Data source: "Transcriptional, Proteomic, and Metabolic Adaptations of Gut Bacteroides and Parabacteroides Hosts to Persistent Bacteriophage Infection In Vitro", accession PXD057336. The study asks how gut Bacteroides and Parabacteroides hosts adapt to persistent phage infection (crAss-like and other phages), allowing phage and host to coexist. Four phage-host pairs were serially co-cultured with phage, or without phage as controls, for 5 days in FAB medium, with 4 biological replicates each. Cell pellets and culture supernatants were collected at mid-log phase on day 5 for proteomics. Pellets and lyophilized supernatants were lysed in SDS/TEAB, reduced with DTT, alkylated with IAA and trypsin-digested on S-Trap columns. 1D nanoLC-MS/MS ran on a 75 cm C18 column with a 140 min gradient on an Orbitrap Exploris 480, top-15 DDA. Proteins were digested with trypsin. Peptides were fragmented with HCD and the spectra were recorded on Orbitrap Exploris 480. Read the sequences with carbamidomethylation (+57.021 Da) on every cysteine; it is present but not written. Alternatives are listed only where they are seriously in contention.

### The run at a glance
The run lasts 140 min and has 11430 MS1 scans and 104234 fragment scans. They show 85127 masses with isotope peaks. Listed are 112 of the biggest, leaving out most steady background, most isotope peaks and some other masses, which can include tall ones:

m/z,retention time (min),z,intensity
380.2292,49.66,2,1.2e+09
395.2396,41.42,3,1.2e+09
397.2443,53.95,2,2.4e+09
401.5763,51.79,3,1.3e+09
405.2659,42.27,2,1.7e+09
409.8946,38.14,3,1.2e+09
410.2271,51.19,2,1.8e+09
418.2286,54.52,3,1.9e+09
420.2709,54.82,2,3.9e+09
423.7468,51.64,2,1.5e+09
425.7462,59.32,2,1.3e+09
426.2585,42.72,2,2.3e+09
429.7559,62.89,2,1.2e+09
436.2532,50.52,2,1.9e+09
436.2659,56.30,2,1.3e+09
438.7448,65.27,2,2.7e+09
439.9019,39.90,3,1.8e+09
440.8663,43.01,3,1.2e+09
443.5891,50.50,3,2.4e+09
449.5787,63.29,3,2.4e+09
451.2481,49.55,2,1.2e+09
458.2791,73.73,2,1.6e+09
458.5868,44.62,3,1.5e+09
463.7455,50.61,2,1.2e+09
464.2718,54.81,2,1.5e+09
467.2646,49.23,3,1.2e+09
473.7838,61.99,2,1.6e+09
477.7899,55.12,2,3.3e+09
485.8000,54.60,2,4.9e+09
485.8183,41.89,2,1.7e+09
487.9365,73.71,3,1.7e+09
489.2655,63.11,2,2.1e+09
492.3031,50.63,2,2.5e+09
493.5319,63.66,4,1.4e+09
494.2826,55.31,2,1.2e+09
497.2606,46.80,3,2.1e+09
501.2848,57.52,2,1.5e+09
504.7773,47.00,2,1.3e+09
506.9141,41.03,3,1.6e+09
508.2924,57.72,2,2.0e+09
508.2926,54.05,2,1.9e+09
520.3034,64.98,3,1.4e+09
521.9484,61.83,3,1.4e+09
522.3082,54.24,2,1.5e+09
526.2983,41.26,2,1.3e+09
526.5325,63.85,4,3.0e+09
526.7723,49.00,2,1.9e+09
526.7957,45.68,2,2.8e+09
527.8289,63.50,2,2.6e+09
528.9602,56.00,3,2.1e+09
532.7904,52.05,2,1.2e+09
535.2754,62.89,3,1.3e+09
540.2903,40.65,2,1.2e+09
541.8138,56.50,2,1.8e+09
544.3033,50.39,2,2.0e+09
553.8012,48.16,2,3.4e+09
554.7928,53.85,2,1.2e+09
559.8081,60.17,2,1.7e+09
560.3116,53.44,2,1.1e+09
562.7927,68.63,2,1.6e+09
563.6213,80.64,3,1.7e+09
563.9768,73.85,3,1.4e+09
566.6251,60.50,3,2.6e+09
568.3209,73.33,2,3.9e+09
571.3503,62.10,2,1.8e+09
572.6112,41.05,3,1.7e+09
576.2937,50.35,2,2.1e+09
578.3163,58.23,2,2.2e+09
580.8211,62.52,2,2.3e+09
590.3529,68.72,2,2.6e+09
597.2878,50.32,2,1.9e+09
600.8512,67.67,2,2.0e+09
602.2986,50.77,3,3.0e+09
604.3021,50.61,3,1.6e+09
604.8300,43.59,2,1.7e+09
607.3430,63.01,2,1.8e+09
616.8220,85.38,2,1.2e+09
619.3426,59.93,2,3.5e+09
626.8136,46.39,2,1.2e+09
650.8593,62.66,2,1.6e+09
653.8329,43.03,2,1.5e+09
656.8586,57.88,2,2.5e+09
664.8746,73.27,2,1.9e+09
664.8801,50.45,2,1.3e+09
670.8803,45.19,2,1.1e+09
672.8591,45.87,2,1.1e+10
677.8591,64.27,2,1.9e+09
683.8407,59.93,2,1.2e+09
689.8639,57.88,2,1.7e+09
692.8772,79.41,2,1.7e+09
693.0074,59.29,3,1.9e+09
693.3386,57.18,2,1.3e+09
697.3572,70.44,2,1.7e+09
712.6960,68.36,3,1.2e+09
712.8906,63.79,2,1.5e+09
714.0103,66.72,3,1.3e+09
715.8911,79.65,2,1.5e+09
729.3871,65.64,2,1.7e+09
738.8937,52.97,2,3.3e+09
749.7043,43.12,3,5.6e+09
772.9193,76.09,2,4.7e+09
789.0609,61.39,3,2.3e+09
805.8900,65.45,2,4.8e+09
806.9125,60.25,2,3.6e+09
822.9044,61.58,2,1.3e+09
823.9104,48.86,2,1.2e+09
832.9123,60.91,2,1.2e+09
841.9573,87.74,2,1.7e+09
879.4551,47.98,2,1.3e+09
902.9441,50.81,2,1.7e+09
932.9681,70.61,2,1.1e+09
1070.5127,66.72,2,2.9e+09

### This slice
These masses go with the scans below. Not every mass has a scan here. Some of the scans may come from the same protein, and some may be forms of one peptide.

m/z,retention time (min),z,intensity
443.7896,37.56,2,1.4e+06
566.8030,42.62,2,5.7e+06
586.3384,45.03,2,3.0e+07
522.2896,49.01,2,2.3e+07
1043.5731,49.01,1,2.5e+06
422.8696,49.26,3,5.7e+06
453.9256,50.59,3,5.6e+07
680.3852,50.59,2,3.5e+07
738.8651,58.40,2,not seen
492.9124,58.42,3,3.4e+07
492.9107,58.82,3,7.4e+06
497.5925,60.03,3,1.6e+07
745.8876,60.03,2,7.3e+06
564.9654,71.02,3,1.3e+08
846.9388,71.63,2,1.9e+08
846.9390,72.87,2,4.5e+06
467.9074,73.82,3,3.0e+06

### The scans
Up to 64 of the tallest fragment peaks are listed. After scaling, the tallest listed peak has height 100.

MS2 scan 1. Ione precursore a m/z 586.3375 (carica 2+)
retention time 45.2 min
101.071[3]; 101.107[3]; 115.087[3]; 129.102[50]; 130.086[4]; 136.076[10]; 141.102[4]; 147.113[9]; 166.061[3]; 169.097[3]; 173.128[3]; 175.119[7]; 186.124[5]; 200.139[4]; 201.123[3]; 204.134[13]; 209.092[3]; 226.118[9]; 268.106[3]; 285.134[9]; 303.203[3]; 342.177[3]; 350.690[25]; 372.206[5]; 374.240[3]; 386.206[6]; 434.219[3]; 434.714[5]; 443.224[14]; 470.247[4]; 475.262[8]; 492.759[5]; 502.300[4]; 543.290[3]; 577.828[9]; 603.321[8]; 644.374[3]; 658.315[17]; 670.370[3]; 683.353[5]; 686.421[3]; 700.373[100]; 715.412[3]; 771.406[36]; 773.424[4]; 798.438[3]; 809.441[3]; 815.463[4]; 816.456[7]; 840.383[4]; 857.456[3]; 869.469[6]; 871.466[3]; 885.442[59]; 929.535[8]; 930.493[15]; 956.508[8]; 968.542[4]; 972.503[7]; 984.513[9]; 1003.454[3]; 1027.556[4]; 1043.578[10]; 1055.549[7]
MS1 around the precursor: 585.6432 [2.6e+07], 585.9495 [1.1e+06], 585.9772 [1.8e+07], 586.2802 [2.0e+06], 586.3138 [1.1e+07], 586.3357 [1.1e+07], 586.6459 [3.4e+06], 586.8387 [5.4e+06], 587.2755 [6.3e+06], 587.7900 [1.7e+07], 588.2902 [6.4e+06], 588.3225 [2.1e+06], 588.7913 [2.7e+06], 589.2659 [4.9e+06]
First choice: KLDEAIQAVGK [very strong]
Protein: OmpH family outer membrane protein (DWX27_18275, A0AAQ0RRN4, Bacteroides intestinalis)
Fragment assignments: 101.071 [imm Q] | 101.107 [a1] | 129.102 [y1-H2O] | 130.086 [y1-NH3] | 147.113 [y1] | 186.124 [y2-H2O] | 204.134 [y2] | 303.203 [y3] | 374.240 [y4] | 502.300 [y5] | 577.828 [parent-NH3²⁺] | 670.370 [b6] | 686.421 [y7] | 798.438 [b7] | 815.463 [y8] | 869.469 [b8] | 930.493 [y9] | 968.542 [b9] | 1043.578 [y10]
Probably mixed in: TGRVEDLNVAPQQTAR, 3+, precursor 585.64. Ions: 175.119 [y1] | 475.262 [y4] | 543.290 [b5] | 603.321 [y5] | 658.315 [b6] | 700.373 [y6] | 771.406 [b7] | 885.442 [b8] | 984.513 [b9] | 1055.549 [b10]

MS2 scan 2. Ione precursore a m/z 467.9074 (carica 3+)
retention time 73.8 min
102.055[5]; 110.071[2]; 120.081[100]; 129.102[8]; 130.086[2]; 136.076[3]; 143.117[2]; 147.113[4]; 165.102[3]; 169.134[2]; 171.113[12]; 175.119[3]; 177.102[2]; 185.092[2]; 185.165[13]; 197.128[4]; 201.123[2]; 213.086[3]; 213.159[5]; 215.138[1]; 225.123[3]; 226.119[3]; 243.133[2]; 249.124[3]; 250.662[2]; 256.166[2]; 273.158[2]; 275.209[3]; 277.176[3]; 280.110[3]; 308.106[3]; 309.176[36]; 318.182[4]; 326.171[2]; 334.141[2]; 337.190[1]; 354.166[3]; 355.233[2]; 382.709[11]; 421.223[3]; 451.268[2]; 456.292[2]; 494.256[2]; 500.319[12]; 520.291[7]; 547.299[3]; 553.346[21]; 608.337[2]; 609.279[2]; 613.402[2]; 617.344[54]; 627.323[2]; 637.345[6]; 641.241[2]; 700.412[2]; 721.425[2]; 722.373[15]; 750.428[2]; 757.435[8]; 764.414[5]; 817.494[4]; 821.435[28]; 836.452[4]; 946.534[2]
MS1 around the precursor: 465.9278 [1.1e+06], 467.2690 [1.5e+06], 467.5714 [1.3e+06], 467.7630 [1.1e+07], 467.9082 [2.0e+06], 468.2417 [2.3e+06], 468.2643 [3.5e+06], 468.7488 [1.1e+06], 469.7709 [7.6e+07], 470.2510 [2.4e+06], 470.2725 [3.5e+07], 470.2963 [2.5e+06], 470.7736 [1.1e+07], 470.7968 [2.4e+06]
First choice: FCFEGFLPQKK as its M+1 isotope [very strong]
Protein: Ribosomal RNA small subunit methyltransferase I (rsmI, A0A3E4KSW9, Bacteroides intestinalis)
Fragment assignments: 102.055 [imm E] | 120.081 [imm F] | 129.102 [y1-H2O] | 130.086 [y1-NH3] | 147.113 [y1] | 250.662 [y4²⁺] | 275.209 [y2] | 280.110 [a2] | 308.106 [b2] | 318.182 [int. GFL] | 334.141 [int. FEG] | 500.319 [y4] | 547.299 [y9²⁺] | 613.402 [y5] | 627.323 [y10²⁺] | 641.241 [b5] | 817.494 [y7] | 946.534 [y8]

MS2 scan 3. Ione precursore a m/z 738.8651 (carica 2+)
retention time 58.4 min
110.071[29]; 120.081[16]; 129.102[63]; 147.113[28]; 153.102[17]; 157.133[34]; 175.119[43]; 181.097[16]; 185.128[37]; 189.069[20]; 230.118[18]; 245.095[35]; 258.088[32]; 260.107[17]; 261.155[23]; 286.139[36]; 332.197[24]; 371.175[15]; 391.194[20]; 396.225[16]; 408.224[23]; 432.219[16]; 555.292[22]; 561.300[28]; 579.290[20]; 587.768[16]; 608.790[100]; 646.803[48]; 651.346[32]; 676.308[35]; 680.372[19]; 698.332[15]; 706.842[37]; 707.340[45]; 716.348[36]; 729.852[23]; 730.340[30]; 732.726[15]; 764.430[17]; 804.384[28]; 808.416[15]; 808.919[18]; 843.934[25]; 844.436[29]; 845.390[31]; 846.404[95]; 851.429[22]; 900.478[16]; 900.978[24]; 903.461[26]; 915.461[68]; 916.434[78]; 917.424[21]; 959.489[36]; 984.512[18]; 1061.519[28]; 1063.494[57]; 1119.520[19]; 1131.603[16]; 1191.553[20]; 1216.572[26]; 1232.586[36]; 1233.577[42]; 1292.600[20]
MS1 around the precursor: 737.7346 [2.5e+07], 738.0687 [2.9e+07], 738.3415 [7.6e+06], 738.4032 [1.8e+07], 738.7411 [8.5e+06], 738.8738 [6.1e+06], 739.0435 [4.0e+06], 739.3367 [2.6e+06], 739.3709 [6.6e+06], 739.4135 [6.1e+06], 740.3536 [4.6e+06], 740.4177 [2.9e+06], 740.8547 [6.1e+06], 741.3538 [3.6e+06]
First choice: ALTQFAEHFGAER [very strong]
Protein: Ribosomal RNA small subunit methyltransferase I (rsmI, A0A3E4KSW9, Bacteroides intestinalis)
Fragment assignments: 110.071 [imm H] | 120.081 [imm F] | 157.133 [a2] | 175.119 [y1] | 185.128 [b2] | 396.225 [b4-H2O] | 432.219 [y4] | 561.300 [b5] | 579.290 [y5] | 587.768 [y10-NH3²⁺] | 646.803 [y11²⁺] | 698.332 [y6-H2O] | 716.348 [y6] | 845.390 [y7] | 916.434 [y8] | 1063.494 [y9] | 1191.553 [y10] | 1292.600 [y11]
Probably mixed in: MGAPCIGINDSGGAR, 2+, precursor 738.34. Ions: 189.069 [b2] | 260.107 [b3] | 846.404 [y9] | 959.489 [y10] | 1119.520 [y11] | 1216.572 [y12]

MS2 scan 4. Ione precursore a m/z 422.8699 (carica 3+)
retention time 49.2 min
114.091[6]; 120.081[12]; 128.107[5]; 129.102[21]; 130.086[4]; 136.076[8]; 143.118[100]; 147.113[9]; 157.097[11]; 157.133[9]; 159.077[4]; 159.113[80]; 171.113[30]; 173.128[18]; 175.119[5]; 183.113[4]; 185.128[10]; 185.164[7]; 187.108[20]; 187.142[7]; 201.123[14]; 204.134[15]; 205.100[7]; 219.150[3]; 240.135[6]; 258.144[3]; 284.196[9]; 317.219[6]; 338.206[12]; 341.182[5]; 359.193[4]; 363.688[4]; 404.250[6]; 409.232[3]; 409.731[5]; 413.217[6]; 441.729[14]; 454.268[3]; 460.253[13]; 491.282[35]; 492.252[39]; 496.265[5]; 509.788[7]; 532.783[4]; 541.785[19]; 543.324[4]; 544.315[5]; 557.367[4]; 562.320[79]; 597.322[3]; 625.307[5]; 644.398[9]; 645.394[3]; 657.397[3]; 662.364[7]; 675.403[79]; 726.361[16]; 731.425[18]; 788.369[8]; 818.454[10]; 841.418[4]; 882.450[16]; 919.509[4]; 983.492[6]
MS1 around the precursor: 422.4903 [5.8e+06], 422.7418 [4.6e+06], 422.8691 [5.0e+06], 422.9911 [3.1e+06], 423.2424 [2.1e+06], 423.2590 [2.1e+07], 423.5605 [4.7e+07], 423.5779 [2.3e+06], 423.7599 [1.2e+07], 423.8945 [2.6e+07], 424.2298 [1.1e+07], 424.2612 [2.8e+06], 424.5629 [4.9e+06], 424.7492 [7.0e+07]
First choice: TMVFYESPHR [strong]; TVMFYESPHR [very weak]
Protein: Ribosomal RNA small subunit methyltransferase I (rsmI, A0A3E4KSW9, Bacteroides intestinalis)
Fragment assignments, assuming the first: 120.081 [imm F] | 136.076 [imm Y] | 175.119 [y1] | 205.100 [a2] | 409.232 [y3] | 496.265 [y4] | 625.307 [y5] | 788.369 [y6]

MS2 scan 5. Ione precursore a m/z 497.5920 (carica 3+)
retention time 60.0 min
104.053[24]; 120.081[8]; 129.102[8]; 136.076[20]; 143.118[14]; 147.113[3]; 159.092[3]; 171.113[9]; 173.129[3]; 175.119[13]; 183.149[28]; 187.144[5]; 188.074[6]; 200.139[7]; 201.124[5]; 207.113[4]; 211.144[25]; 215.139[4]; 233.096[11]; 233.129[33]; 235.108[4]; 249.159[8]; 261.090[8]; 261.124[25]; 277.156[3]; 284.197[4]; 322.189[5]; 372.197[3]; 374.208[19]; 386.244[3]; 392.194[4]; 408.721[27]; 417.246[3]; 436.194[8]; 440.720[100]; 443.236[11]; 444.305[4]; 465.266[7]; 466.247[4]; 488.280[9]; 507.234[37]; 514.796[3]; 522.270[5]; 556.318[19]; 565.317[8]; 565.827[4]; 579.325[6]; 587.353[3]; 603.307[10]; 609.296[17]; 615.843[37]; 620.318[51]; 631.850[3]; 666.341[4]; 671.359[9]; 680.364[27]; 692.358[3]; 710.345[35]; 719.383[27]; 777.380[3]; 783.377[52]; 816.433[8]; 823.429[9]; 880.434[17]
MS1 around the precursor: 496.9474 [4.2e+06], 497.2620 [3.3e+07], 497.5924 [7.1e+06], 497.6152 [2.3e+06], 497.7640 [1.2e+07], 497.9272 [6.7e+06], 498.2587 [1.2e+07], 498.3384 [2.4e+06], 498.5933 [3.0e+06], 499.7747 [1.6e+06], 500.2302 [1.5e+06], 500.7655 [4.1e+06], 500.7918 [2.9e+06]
First choice: METTQEIVDRLR [strong]
Protein: Nucleotidyltransferase (DWX27_17670, A0AAQ0LKI3, Bacteroides intestinalis)
Fragment assignments: 104.053 [imm M] | 175.119 [y1] | 233.096 [a2] | 261.090 [b2] | 386.244 [y6²⁺] | 444.305 [y3] | 514.796 [y8²⁺] | 556.318 [y9-H2O²⁺] | 565.317 [y9²⁺] | 615.843 [y10²⁺] | 671.359 [y11-H2O²⁺] | 680.364 [y11²⁺]
Probably mixed in: LPYLANM(+15.99)R, 2+, precursor 497.26. Ions: 211.144 [b2] | 374.208 [b3] | 436.194 [y3] | 507.234 [y4] | 620.318 [y5] | 783.377 [y6] | 880.434 [y7]

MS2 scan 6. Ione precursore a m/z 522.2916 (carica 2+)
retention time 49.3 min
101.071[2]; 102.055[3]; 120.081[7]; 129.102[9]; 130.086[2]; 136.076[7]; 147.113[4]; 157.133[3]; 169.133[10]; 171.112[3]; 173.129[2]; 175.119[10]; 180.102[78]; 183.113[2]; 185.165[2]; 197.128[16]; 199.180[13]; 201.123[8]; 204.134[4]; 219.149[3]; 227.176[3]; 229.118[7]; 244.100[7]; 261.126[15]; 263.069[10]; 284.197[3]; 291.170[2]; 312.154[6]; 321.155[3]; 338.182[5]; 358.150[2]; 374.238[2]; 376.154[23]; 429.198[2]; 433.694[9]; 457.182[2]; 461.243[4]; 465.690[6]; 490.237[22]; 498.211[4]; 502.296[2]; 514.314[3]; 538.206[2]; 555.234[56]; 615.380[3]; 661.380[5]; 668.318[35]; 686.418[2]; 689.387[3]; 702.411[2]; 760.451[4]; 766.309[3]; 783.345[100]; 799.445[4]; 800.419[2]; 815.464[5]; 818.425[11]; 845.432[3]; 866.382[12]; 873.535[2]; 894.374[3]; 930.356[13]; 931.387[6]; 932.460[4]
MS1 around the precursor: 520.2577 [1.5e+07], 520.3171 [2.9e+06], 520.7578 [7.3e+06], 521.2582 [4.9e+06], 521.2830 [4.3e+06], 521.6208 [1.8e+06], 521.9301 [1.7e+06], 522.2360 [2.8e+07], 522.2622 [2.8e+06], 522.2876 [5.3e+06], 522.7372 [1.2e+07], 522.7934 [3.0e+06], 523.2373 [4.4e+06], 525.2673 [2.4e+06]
Compared with scan 1, the neutral mass is about 128.09 Da lighter. Recurring here: scan 1's y1, y2, y4, y5, y7 and y8.
First choice: LDEAIQAVGK [strong]
Protein: OmpH family outer membrane protein (DWX27_18275, A0AAQ0RRN4, Bacteroides intestinalis)
Fragment assignments: 101.071 [imm Q] | 102.055 [imm E] | 129.102 [y1-H2O] | 130.086 [y1-NH3] | 147.113 [y1] | 201.123 [a2] | 204.134 [y2] | 229.118 [b2] | 374.238 [y4] | 429.198 [b4] | 502.296 [y5] | 615.380 [y6] | 686.418 [y7] | 815.464 [y8]
Probably mixed in: LM(+15.99)DIGCYR, 2+, precursor 522.24. Ions: 175.119 [y1] | 261.126 [b2] | 338.182 [y2] | 376.154 [b3] | 498.211 [y3] | 555.234 [y4] | 668.318 [y5] | 783.345 [y6]

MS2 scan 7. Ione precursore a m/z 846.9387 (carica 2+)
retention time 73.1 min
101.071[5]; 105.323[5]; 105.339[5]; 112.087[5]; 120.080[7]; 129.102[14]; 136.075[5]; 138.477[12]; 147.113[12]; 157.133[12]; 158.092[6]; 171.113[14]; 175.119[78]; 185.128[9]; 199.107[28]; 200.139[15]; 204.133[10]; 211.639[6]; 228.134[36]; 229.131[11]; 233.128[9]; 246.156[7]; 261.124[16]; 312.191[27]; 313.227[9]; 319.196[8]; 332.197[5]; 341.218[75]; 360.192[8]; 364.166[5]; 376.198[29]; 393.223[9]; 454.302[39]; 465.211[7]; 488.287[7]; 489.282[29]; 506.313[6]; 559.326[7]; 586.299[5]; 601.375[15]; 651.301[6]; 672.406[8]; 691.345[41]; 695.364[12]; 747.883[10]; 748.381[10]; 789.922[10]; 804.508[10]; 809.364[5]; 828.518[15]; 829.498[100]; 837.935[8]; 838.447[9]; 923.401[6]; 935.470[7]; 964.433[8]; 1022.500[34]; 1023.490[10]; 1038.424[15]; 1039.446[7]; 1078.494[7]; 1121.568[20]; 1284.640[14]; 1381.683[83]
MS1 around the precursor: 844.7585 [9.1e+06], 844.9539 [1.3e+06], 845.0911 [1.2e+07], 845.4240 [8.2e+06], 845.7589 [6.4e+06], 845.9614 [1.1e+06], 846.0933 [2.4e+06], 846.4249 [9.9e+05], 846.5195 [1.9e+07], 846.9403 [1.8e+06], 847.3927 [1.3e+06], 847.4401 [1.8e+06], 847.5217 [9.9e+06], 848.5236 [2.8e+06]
First choice: TPIPYVSSESVDVTAK [very strong]
Protein: OmpH family outer membrane protein (DWX27_18275, A0AAQ0RRN4, Bacteroides intestinalis)
Fragment assignments: 129.102 [y1-H2O] | 136.075 [imm Y] | 147.113 [y1] | 171.113 [a2] | 199.107 [b2] | 200.139 [y2-H2O] | 312.191 [b3] | 319.196 [y3] | 360.192 [int. PYV] | 691.345 [y13²⁺] | 747.883 [y14²⁺] | 748.381 [y14²⁺ 13C] | 837.935 [parent-H2O²⁺] | 935.470 [y9] | 1022.500 [y10] | 1121.568 [y11] | 1284.640 [y12] | 1381.683 [y13]

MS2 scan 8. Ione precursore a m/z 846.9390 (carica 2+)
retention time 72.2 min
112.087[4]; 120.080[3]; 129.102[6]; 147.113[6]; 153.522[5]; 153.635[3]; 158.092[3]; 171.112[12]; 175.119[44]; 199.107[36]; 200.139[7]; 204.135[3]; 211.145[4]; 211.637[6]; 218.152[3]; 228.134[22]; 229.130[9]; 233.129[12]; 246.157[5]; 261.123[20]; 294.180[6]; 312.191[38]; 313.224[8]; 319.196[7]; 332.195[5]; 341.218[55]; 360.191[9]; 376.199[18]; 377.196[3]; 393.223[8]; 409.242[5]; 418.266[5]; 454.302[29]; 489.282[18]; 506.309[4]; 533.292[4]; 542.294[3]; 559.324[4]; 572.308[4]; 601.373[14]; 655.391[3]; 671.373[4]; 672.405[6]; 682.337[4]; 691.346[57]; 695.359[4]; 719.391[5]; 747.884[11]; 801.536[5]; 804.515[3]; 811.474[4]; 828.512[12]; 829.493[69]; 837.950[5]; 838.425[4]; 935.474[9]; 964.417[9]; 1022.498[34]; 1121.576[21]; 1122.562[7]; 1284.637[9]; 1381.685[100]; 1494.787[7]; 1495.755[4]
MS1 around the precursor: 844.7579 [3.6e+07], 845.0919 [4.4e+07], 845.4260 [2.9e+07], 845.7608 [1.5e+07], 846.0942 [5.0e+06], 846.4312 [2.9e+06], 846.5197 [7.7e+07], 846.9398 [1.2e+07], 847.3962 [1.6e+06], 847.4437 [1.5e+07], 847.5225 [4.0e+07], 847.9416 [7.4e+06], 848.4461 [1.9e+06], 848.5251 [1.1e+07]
The same precursor as scan 7. The peaks in common include scan 7's y3, y9, y10, y11, y12, y13, y13²⁺ and y14²⁺.
First choice: TPIPYVSSESVDVTAK [very strong]
Protein: OmpH family outer membrane protein (DWX27_18275, A0AAQ0RRN4, Bacteroides intestinalis)
Fragment assignments: 129.102 [y1-H2O] | 147.113 [y1] | 171.112 [a2] | 199.107 [b2] | 200.139 [y2-H2O] | 211.145 [int. PI] | 218.152 [y2] | 233.129 [int. PY-CO] | 261.123 [int. PY] | 294.180 [b3-H2O] | 312.191 [b3] | 319.196 [y3] | 360.191 [int. PYV] | 409.242 [b4] | 418.266 [y4] | 533.292 [y5] | 572.308 [b5] | 671.373 [b6] | 682.337 [y13-H2O²⁺] | 691.346 [y13²⁺] | 719.391 [y7] | 747.884 [y14²⁺] | 838.425 [parent-NH3²⁺] | 935.474 [y9] | 1022.498 [y10] | 1121.576 [y11] | 1284.637 [y12] | 1381.685 [y13] | 1494.787 [y14]

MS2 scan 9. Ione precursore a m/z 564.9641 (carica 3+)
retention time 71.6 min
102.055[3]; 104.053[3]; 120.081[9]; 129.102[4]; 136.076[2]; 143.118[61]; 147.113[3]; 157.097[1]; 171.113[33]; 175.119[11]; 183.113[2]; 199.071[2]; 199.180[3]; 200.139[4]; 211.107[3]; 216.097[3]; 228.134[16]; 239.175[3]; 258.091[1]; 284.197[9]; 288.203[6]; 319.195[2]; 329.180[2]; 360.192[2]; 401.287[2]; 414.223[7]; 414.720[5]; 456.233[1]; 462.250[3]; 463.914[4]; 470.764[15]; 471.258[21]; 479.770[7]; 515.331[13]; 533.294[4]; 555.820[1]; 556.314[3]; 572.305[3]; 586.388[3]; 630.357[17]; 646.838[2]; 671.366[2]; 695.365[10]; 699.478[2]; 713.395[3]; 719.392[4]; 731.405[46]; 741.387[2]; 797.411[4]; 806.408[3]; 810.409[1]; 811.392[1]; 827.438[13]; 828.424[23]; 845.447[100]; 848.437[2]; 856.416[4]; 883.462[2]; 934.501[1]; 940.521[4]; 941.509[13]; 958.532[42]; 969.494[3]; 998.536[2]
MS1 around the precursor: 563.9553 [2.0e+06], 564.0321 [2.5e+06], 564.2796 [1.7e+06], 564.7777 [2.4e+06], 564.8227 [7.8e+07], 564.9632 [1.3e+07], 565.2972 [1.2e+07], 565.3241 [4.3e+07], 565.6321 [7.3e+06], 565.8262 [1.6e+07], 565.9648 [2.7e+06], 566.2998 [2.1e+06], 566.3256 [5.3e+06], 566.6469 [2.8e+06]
The same neutral mass as scan 8, in a different charge state. Recurring here: scan 8's b5, b6, y1, y3, y5 and y7.
First choice: TPIPYVSSESVDVTAK [moderate]; VGFPCVVKPLMSSSGK [very weak]
Protein: OmpH family outer membrane protein (DWX27_18275, A0AAQ0RRN4, Bacteroides intestinalis), if the peptide is right
Fragment assignments, assuming the first: 102.055 [imm E] | 129.102 [y1-H2O] | 136.076 [imm Y] | 147.113 [y1] | 171.113 [a2] | 200.139 [y2-H2O] | 284.197 [a3] | 319.195 [y3] | 360.192 [int. PYV] | 471.258 [int. PIPY] | 533.294 [y5] | 572.305 [b5] | 671.366 [b6] | 719.392 [y7] | 827.438 [b8-H2O] | 845.447 [b8] | 848.437 [y8]
Probably mixed in: GIINTDNLLR, 2+, precursor 564.82. Ions: 175.119 [y1] | 288.203 [y2] | 401.287 [y3] | 515.331 [y4] | 630.357 [y5] | 731.405 [y6] | 958.532 [y8]

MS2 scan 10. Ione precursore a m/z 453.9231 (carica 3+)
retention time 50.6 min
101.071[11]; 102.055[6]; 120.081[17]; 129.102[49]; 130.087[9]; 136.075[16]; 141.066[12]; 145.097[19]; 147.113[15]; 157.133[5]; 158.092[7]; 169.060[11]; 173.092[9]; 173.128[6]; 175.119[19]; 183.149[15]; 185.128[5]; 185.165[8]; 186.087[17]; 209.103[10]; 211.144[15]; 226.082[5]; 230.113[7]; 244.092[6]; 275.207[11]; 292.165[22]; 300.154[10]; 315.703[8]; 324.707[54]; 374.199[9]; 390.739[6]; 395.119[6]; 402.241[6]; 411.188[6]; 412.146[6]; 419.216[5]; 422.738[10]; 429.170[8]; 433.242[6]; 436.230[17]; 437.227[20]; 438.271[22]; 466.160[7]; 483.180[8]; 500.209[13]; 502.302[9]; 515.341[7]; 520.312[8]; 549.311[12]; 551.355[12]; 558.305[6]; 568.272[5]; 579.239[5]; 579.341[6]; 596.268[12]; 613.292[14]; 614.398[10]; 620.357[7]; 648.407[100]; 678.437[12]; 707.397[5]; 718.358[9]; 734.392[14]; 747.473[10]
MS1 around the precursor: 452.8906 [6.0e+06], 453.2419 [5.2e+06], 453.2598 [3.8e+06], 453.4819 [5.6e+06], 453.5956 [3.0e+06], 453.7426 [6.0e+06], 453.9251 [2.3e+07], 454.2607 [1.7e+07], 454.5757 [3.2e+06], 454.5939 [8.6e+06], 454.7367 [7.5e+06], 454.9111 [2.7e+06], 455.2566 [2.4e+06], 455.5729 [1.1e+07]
First choice: ANQDALVPIYKK [strong]
Protein: OmpH family outer membrane protein (DWX27_18275, A0AAQ0RRN4, Bacteroides intestinalis)
Fragment assignments: 101.071 [imm Q] | 129.102 [y1-H2O] | 130.087 [y1-NH3] | 136.075 [imm Y] | 147.113 [y1] | 157.133 [int. AL-CO] | 158.092 [a2] | 169.060 [b2-NH3] | 183.149 [int. PI-CO] | 185.128 [int. AL] | 186.087 [b2] | 211.144 [int. PI] | 244.092 [int. QD] | 275.207 [y2] | 292.165 [int. YK] | 300.154 [int. DAL] | 324.707 [y5²⁺] | 412.146 [b4-NH3] | 429.170 [b4] | 438.271 [y3] | 483.180 [b5-NH3] | 500.209 [b5] | 502.302 [int. PIYK] | 551.355 [y4] | 596.268 [b6-NH3] | 613.292 [b6] | 648.407 [y5] | 747.473 [y6]

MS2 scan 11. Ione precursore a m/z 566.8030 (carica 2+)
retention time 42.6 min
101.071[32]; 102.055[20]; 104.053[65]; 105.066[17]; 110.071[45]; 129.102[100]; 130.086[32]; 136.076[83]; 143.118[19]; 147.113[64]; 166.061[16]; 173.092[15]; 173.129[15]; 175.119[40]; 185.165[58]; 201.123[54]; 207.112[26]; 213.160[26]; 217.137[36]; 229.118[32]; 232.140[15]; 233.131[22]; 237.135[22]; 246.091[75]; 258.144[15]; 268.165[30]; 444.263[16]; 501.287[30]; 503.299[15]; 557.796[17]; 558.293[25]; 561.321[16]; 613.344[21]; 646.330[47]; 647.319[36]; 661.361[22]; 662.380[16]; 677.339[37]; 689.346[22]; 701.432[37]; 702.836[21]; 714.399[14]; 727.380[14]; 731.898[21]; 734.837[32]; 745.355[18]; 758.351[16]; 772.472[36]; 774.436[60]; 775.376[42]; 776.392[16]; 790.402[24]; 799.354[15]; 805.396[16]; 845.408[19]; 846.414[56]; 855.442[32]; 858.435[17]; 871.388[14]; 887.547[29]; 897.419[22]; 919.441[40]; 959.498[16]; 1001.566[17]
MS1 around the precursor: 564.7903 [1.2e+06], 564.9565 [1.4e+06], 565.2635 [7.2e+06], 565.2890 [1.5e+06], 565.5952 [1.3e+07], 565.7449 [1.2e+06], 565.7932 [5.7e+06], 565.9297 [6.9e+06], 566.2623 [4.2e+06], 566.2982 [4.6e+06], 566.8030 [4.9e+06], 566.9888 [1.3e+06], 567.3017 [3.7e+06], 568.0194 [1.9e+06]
First choice: MNIKEELQK [very strong]
Protein: Nucleotidyltransferase (DWX27_17670, A0AAQ0LKI3, Bacteroides intestinalis)
Fragment assignments: 101.071 [imm Q] | 102.055 [imm E] | 104.053 [imm M] | 129.102 [y1-H2O] | 130.086 [y1-NH3] | 147.113 [y1] | 246.091 [b2] | 258.144 [y2-NH3] | 444.263 [y7²⁺] | 501.287 [y8²⁺] | 557.796 [parent-H2O²⁺] | 558.293 [parent-NH3²⁺] | 745.355 [b6] | 774.436 [y6] | 858.435 [b7] | 1001.566 [y8]

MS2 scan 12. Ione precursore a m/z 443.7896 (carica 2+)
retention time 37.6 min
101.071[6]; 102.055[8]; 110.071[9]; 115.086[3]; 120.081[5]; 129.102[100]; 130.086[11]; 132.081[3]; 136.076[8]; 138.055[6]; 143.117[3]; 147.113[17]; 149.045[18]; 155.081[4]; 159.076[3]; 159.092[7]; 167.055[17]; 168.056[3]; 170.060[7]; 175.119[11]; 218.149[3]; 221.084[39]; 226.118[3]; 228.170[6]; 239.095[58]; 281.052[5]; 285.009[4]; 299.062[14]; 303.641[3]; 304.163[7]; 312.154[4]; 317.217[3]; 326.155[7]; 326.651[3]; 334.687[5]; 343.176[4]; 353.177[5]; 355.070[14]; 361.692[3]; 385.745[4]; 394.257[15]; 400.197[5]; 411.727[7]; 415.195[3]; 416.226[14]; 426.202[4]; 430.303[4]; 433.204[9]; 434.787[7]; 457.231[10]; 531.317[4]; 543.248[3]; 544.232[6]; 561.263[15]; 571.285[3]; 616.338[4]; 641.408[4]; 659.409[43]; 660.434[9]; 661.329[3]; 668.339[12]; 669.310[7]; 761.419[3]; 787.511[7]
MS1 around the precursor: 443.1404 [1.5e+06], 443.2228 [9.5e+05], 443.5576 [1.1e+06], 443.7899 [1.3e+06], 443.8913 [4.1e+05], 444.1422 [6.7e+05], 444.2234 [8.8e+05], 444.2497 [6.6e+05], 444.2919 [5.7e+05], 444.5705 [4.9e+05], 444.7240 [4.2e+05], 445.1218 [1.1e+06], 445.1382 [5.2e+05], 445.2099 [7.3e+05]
First choice: VKTQLGIK [strong]
Protein: OmpH family outer membrane protein (DWX27_18275, A0AAQ0RRN4, Bacteroides intestinalis)
Fragment assignments: 101.071 [imm Q] | 129.102 [y1-H2O] | 130.086 [y1-NH3] | 147.113 [y1] | 228.170 [b2] | 317.217 [y3] | 385.745 [y7-NH3²⁺] | 394.257 [y7²⁺] | 430.303 [y4] | 434.787 [parent-H2O²⁺] | 641.408 [y6-H2O] | 659.409 [y6] | 787.511 [y7]

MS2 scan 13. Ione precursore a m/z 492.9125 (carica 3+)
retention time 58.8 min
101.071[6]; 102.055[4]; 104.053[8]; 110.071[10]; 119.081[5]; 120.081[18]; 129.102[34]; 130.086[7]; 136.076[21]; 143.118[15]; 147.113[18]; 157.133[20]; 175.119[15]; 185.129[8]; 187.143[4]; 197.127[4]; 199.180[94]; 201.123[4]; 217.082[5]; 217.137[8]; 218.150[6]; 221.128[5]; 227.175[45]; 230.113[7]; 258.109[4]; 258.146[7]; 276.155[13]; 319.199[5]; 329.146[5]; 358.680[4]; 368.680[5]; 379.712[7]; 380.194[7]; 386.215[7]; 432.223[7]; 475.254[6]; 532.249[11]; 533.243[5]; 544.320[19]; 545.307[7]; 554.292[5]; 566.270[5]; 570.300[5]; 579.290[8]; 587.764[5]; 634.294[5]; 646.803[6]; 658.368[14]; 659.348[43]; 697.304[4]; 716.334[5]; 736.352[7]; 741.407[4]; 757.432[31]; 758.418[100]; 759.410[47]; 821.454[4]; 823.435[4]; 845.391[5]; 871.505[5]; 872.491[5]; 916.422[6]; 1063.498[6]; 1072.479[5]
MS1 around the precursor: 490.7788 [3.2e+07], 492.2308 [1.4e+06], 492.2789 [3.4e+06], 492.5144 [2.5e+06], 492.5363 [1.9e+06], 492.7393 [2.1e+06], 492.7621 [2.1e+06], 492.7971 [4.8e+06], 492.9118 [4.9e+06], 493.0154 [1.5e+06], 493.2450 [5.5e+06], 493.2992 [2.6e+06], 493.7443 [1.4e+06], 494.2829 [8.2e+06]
The same neutral mass as scan 3, at another charge and at about the same time. Recurring here: that scan's y1, y4, y5, y6, y7, y8, y9 and y11²⁺.
First choice: ALTQFAEHFGAER [very strong]
Protein: Ribosomal RNA small subunit methyltransferase I (rsmI, A0A3E4KSW9, Bacteroides intestinalis)
Fragment assignments: 101.071 [imm Q] | 102.055 [imm E] | 110.071 [imm H] | 120.081 [imm F] | 157.133 [a2] | 175.119 [y1] | 185.129 [b2] | 358.680 [y6²⁺] | 432.223 [y4] | 532.249 [y9²⁺] | 579.290 [y5] | 587.764 [y10-NH3²⁺] | 646.803 [y11²⁺] | 716.334 [y6] | 845.391 [y7] | 916.422 [y8] | 1063.498 [y9]

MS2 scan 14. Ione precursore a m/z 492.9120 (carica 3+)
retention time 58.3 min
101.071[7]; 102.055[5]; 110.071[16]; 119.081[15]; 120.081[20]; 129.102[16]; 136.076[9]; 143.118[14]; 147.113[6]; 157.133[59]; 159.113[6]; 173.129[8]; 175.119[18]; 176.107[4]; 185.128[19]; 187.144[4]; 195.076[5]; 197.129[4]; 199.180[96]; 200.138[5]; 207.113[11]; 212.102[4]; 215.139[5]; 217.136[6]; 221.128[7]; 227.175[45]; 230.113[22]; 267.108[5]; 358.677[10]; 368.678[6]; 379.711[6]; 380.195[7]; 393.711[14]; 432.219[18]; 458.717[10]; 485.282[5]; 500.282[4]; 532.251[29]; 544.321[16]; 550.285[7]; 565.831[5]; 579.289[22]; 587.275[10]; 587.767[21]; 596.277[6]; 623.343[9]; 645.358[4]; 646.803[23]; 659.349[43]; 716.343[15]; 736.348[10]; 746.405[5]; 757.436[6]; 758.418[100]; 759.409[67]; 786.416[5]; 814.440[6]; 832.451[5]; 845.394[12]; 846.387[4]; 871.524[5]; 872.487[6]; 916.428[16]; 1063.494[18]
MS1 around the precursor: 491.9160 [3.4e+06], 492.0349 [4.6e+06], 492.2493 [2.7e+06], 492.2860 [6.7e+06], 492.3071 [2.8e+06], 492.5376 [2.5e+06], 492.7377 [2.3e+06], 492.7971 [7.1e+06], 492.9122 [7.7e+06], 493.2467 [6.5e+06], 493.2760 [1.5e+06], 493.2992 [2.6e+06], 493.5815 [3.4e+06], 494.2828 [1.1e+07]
The same neutral mass as scan 3, in a different charge state and at about the same time. Recurring here: scan 3's y1, y4, y5, y6, y7, y8, y9 and y11²⁺.
First choice: ALTQFAEHFGAER [very strong]
Protein: Ribosomal RNA small subunit methyltransferase I (rsmI, A0A3E4KSW9, Bacteroides intestinalis)
Fragment assignments: 101.071 [imm Q] | 102.055 [imm E] | 110.071 [imm H] | 120.081 [imm F] | 157.133 [a2] | 175.119 [y1] | 185.128 [b2] | 358.677 [y6²⁺] | 432.219 [y4] | 458.717 [y8²⁺] | 532.251 [y9²⁺] | 579.289 [y5] | 587.275 [y10-H2O²⁺] | 587.767 [y10-NH3²⁺] | 596.277 [y10²⁺] | 646.803 [y11²⁺] | 716.343 [y6] | 845.394 [y7] | 916.428 [y8] | 1063.494 [y9]

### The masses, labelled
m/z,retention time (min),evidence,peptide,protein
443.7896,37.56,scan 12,VKTQLGIK,OmpH family outer membrane protein (A0AAQ0RRN4)
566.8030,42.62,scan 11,MNIKEELQK,Nucleotidyltransferase (A0AAQ0LKI3)
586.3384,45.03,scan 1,KLDEAIQAVGK,OmpH family outer membrane protein (A0AAQ0RRN4)
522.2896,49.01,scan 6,LDEAIQAVGK,OmpH family outer membrane protein (A0AAQ0RRN4)
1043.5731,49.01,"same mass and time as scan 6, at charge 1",LDEAIQAVGK,OmpH family outer membrane protein (A0AAQ0RRN4)
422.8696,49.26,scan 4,TMVFYESPHR,rsmI
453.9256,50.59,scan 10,ANQDALVPIYKK,OmpH family outer membrane protein (A0AAQ0RRN4)
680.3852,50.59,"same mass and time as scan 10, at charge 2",ANQDALVPIYKK,OmpH family outer membrane protein (A0AAQ0RRN4)
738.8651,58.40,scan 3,ALTQFAEHFGAER,rsmI
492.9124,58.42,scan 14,ALTQFAEHFGAER,rsmI
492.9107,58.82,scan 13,ALTQFAEHFGAER,rsmI
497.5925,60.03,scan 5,METTQEIVDRLR,Nucleotidyltransferase (A0AAQ0LKI3)
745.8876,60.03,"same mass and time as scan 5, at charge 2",METTQEIVDRLR,Nucleotidyltransferase (A0AAQ0LKI3)
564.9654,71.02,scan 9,TPIPYVSSESVDVTAK (uncertain),"OmpH family outer membrane protein (A0AAQ0RRN4), if the peptide is right"
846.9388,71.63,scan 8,TPIPYVSSESVDVTAK,OmpH family outer membrane protein (A0AAQ0RRN4)
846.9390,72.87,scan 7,TPIPYVSSESVDVTAK,OmpH family outer membrane protein (A0AAQ0RRN4)
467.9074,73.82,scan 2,FCFEGFLPQKK as its M+1 isotope,rsmI

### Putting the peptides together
- Scans 1, 6, 7, 8, 10 and 12: 5 peptides of OmpH family outer membrane protein (DWX27_18275, A0AAQ0RRN4, Bacteroides intestinalis). These scans cover residues 110-131 and 144-167 of its 167 residues. Scan 9 may belong here too.
- Scans 2, 3, 4, 13 and 14: 3 peptides of Ribosomal RNA small subunit methyltransferase I (rsmI, A0A3E4KSW9, Bacteroides intestinalis). These scans cover residues 129-139, 154-163 and 167-179 of its 224 residues.
- Scans 5 and 11: 2 peptides of Nucleotidyltransferase (DWX27_17670, A0AAQ0LKI3, Bacteroides intestinalis). These scans cover residues 1-12 and 59-67 of its 97 residues.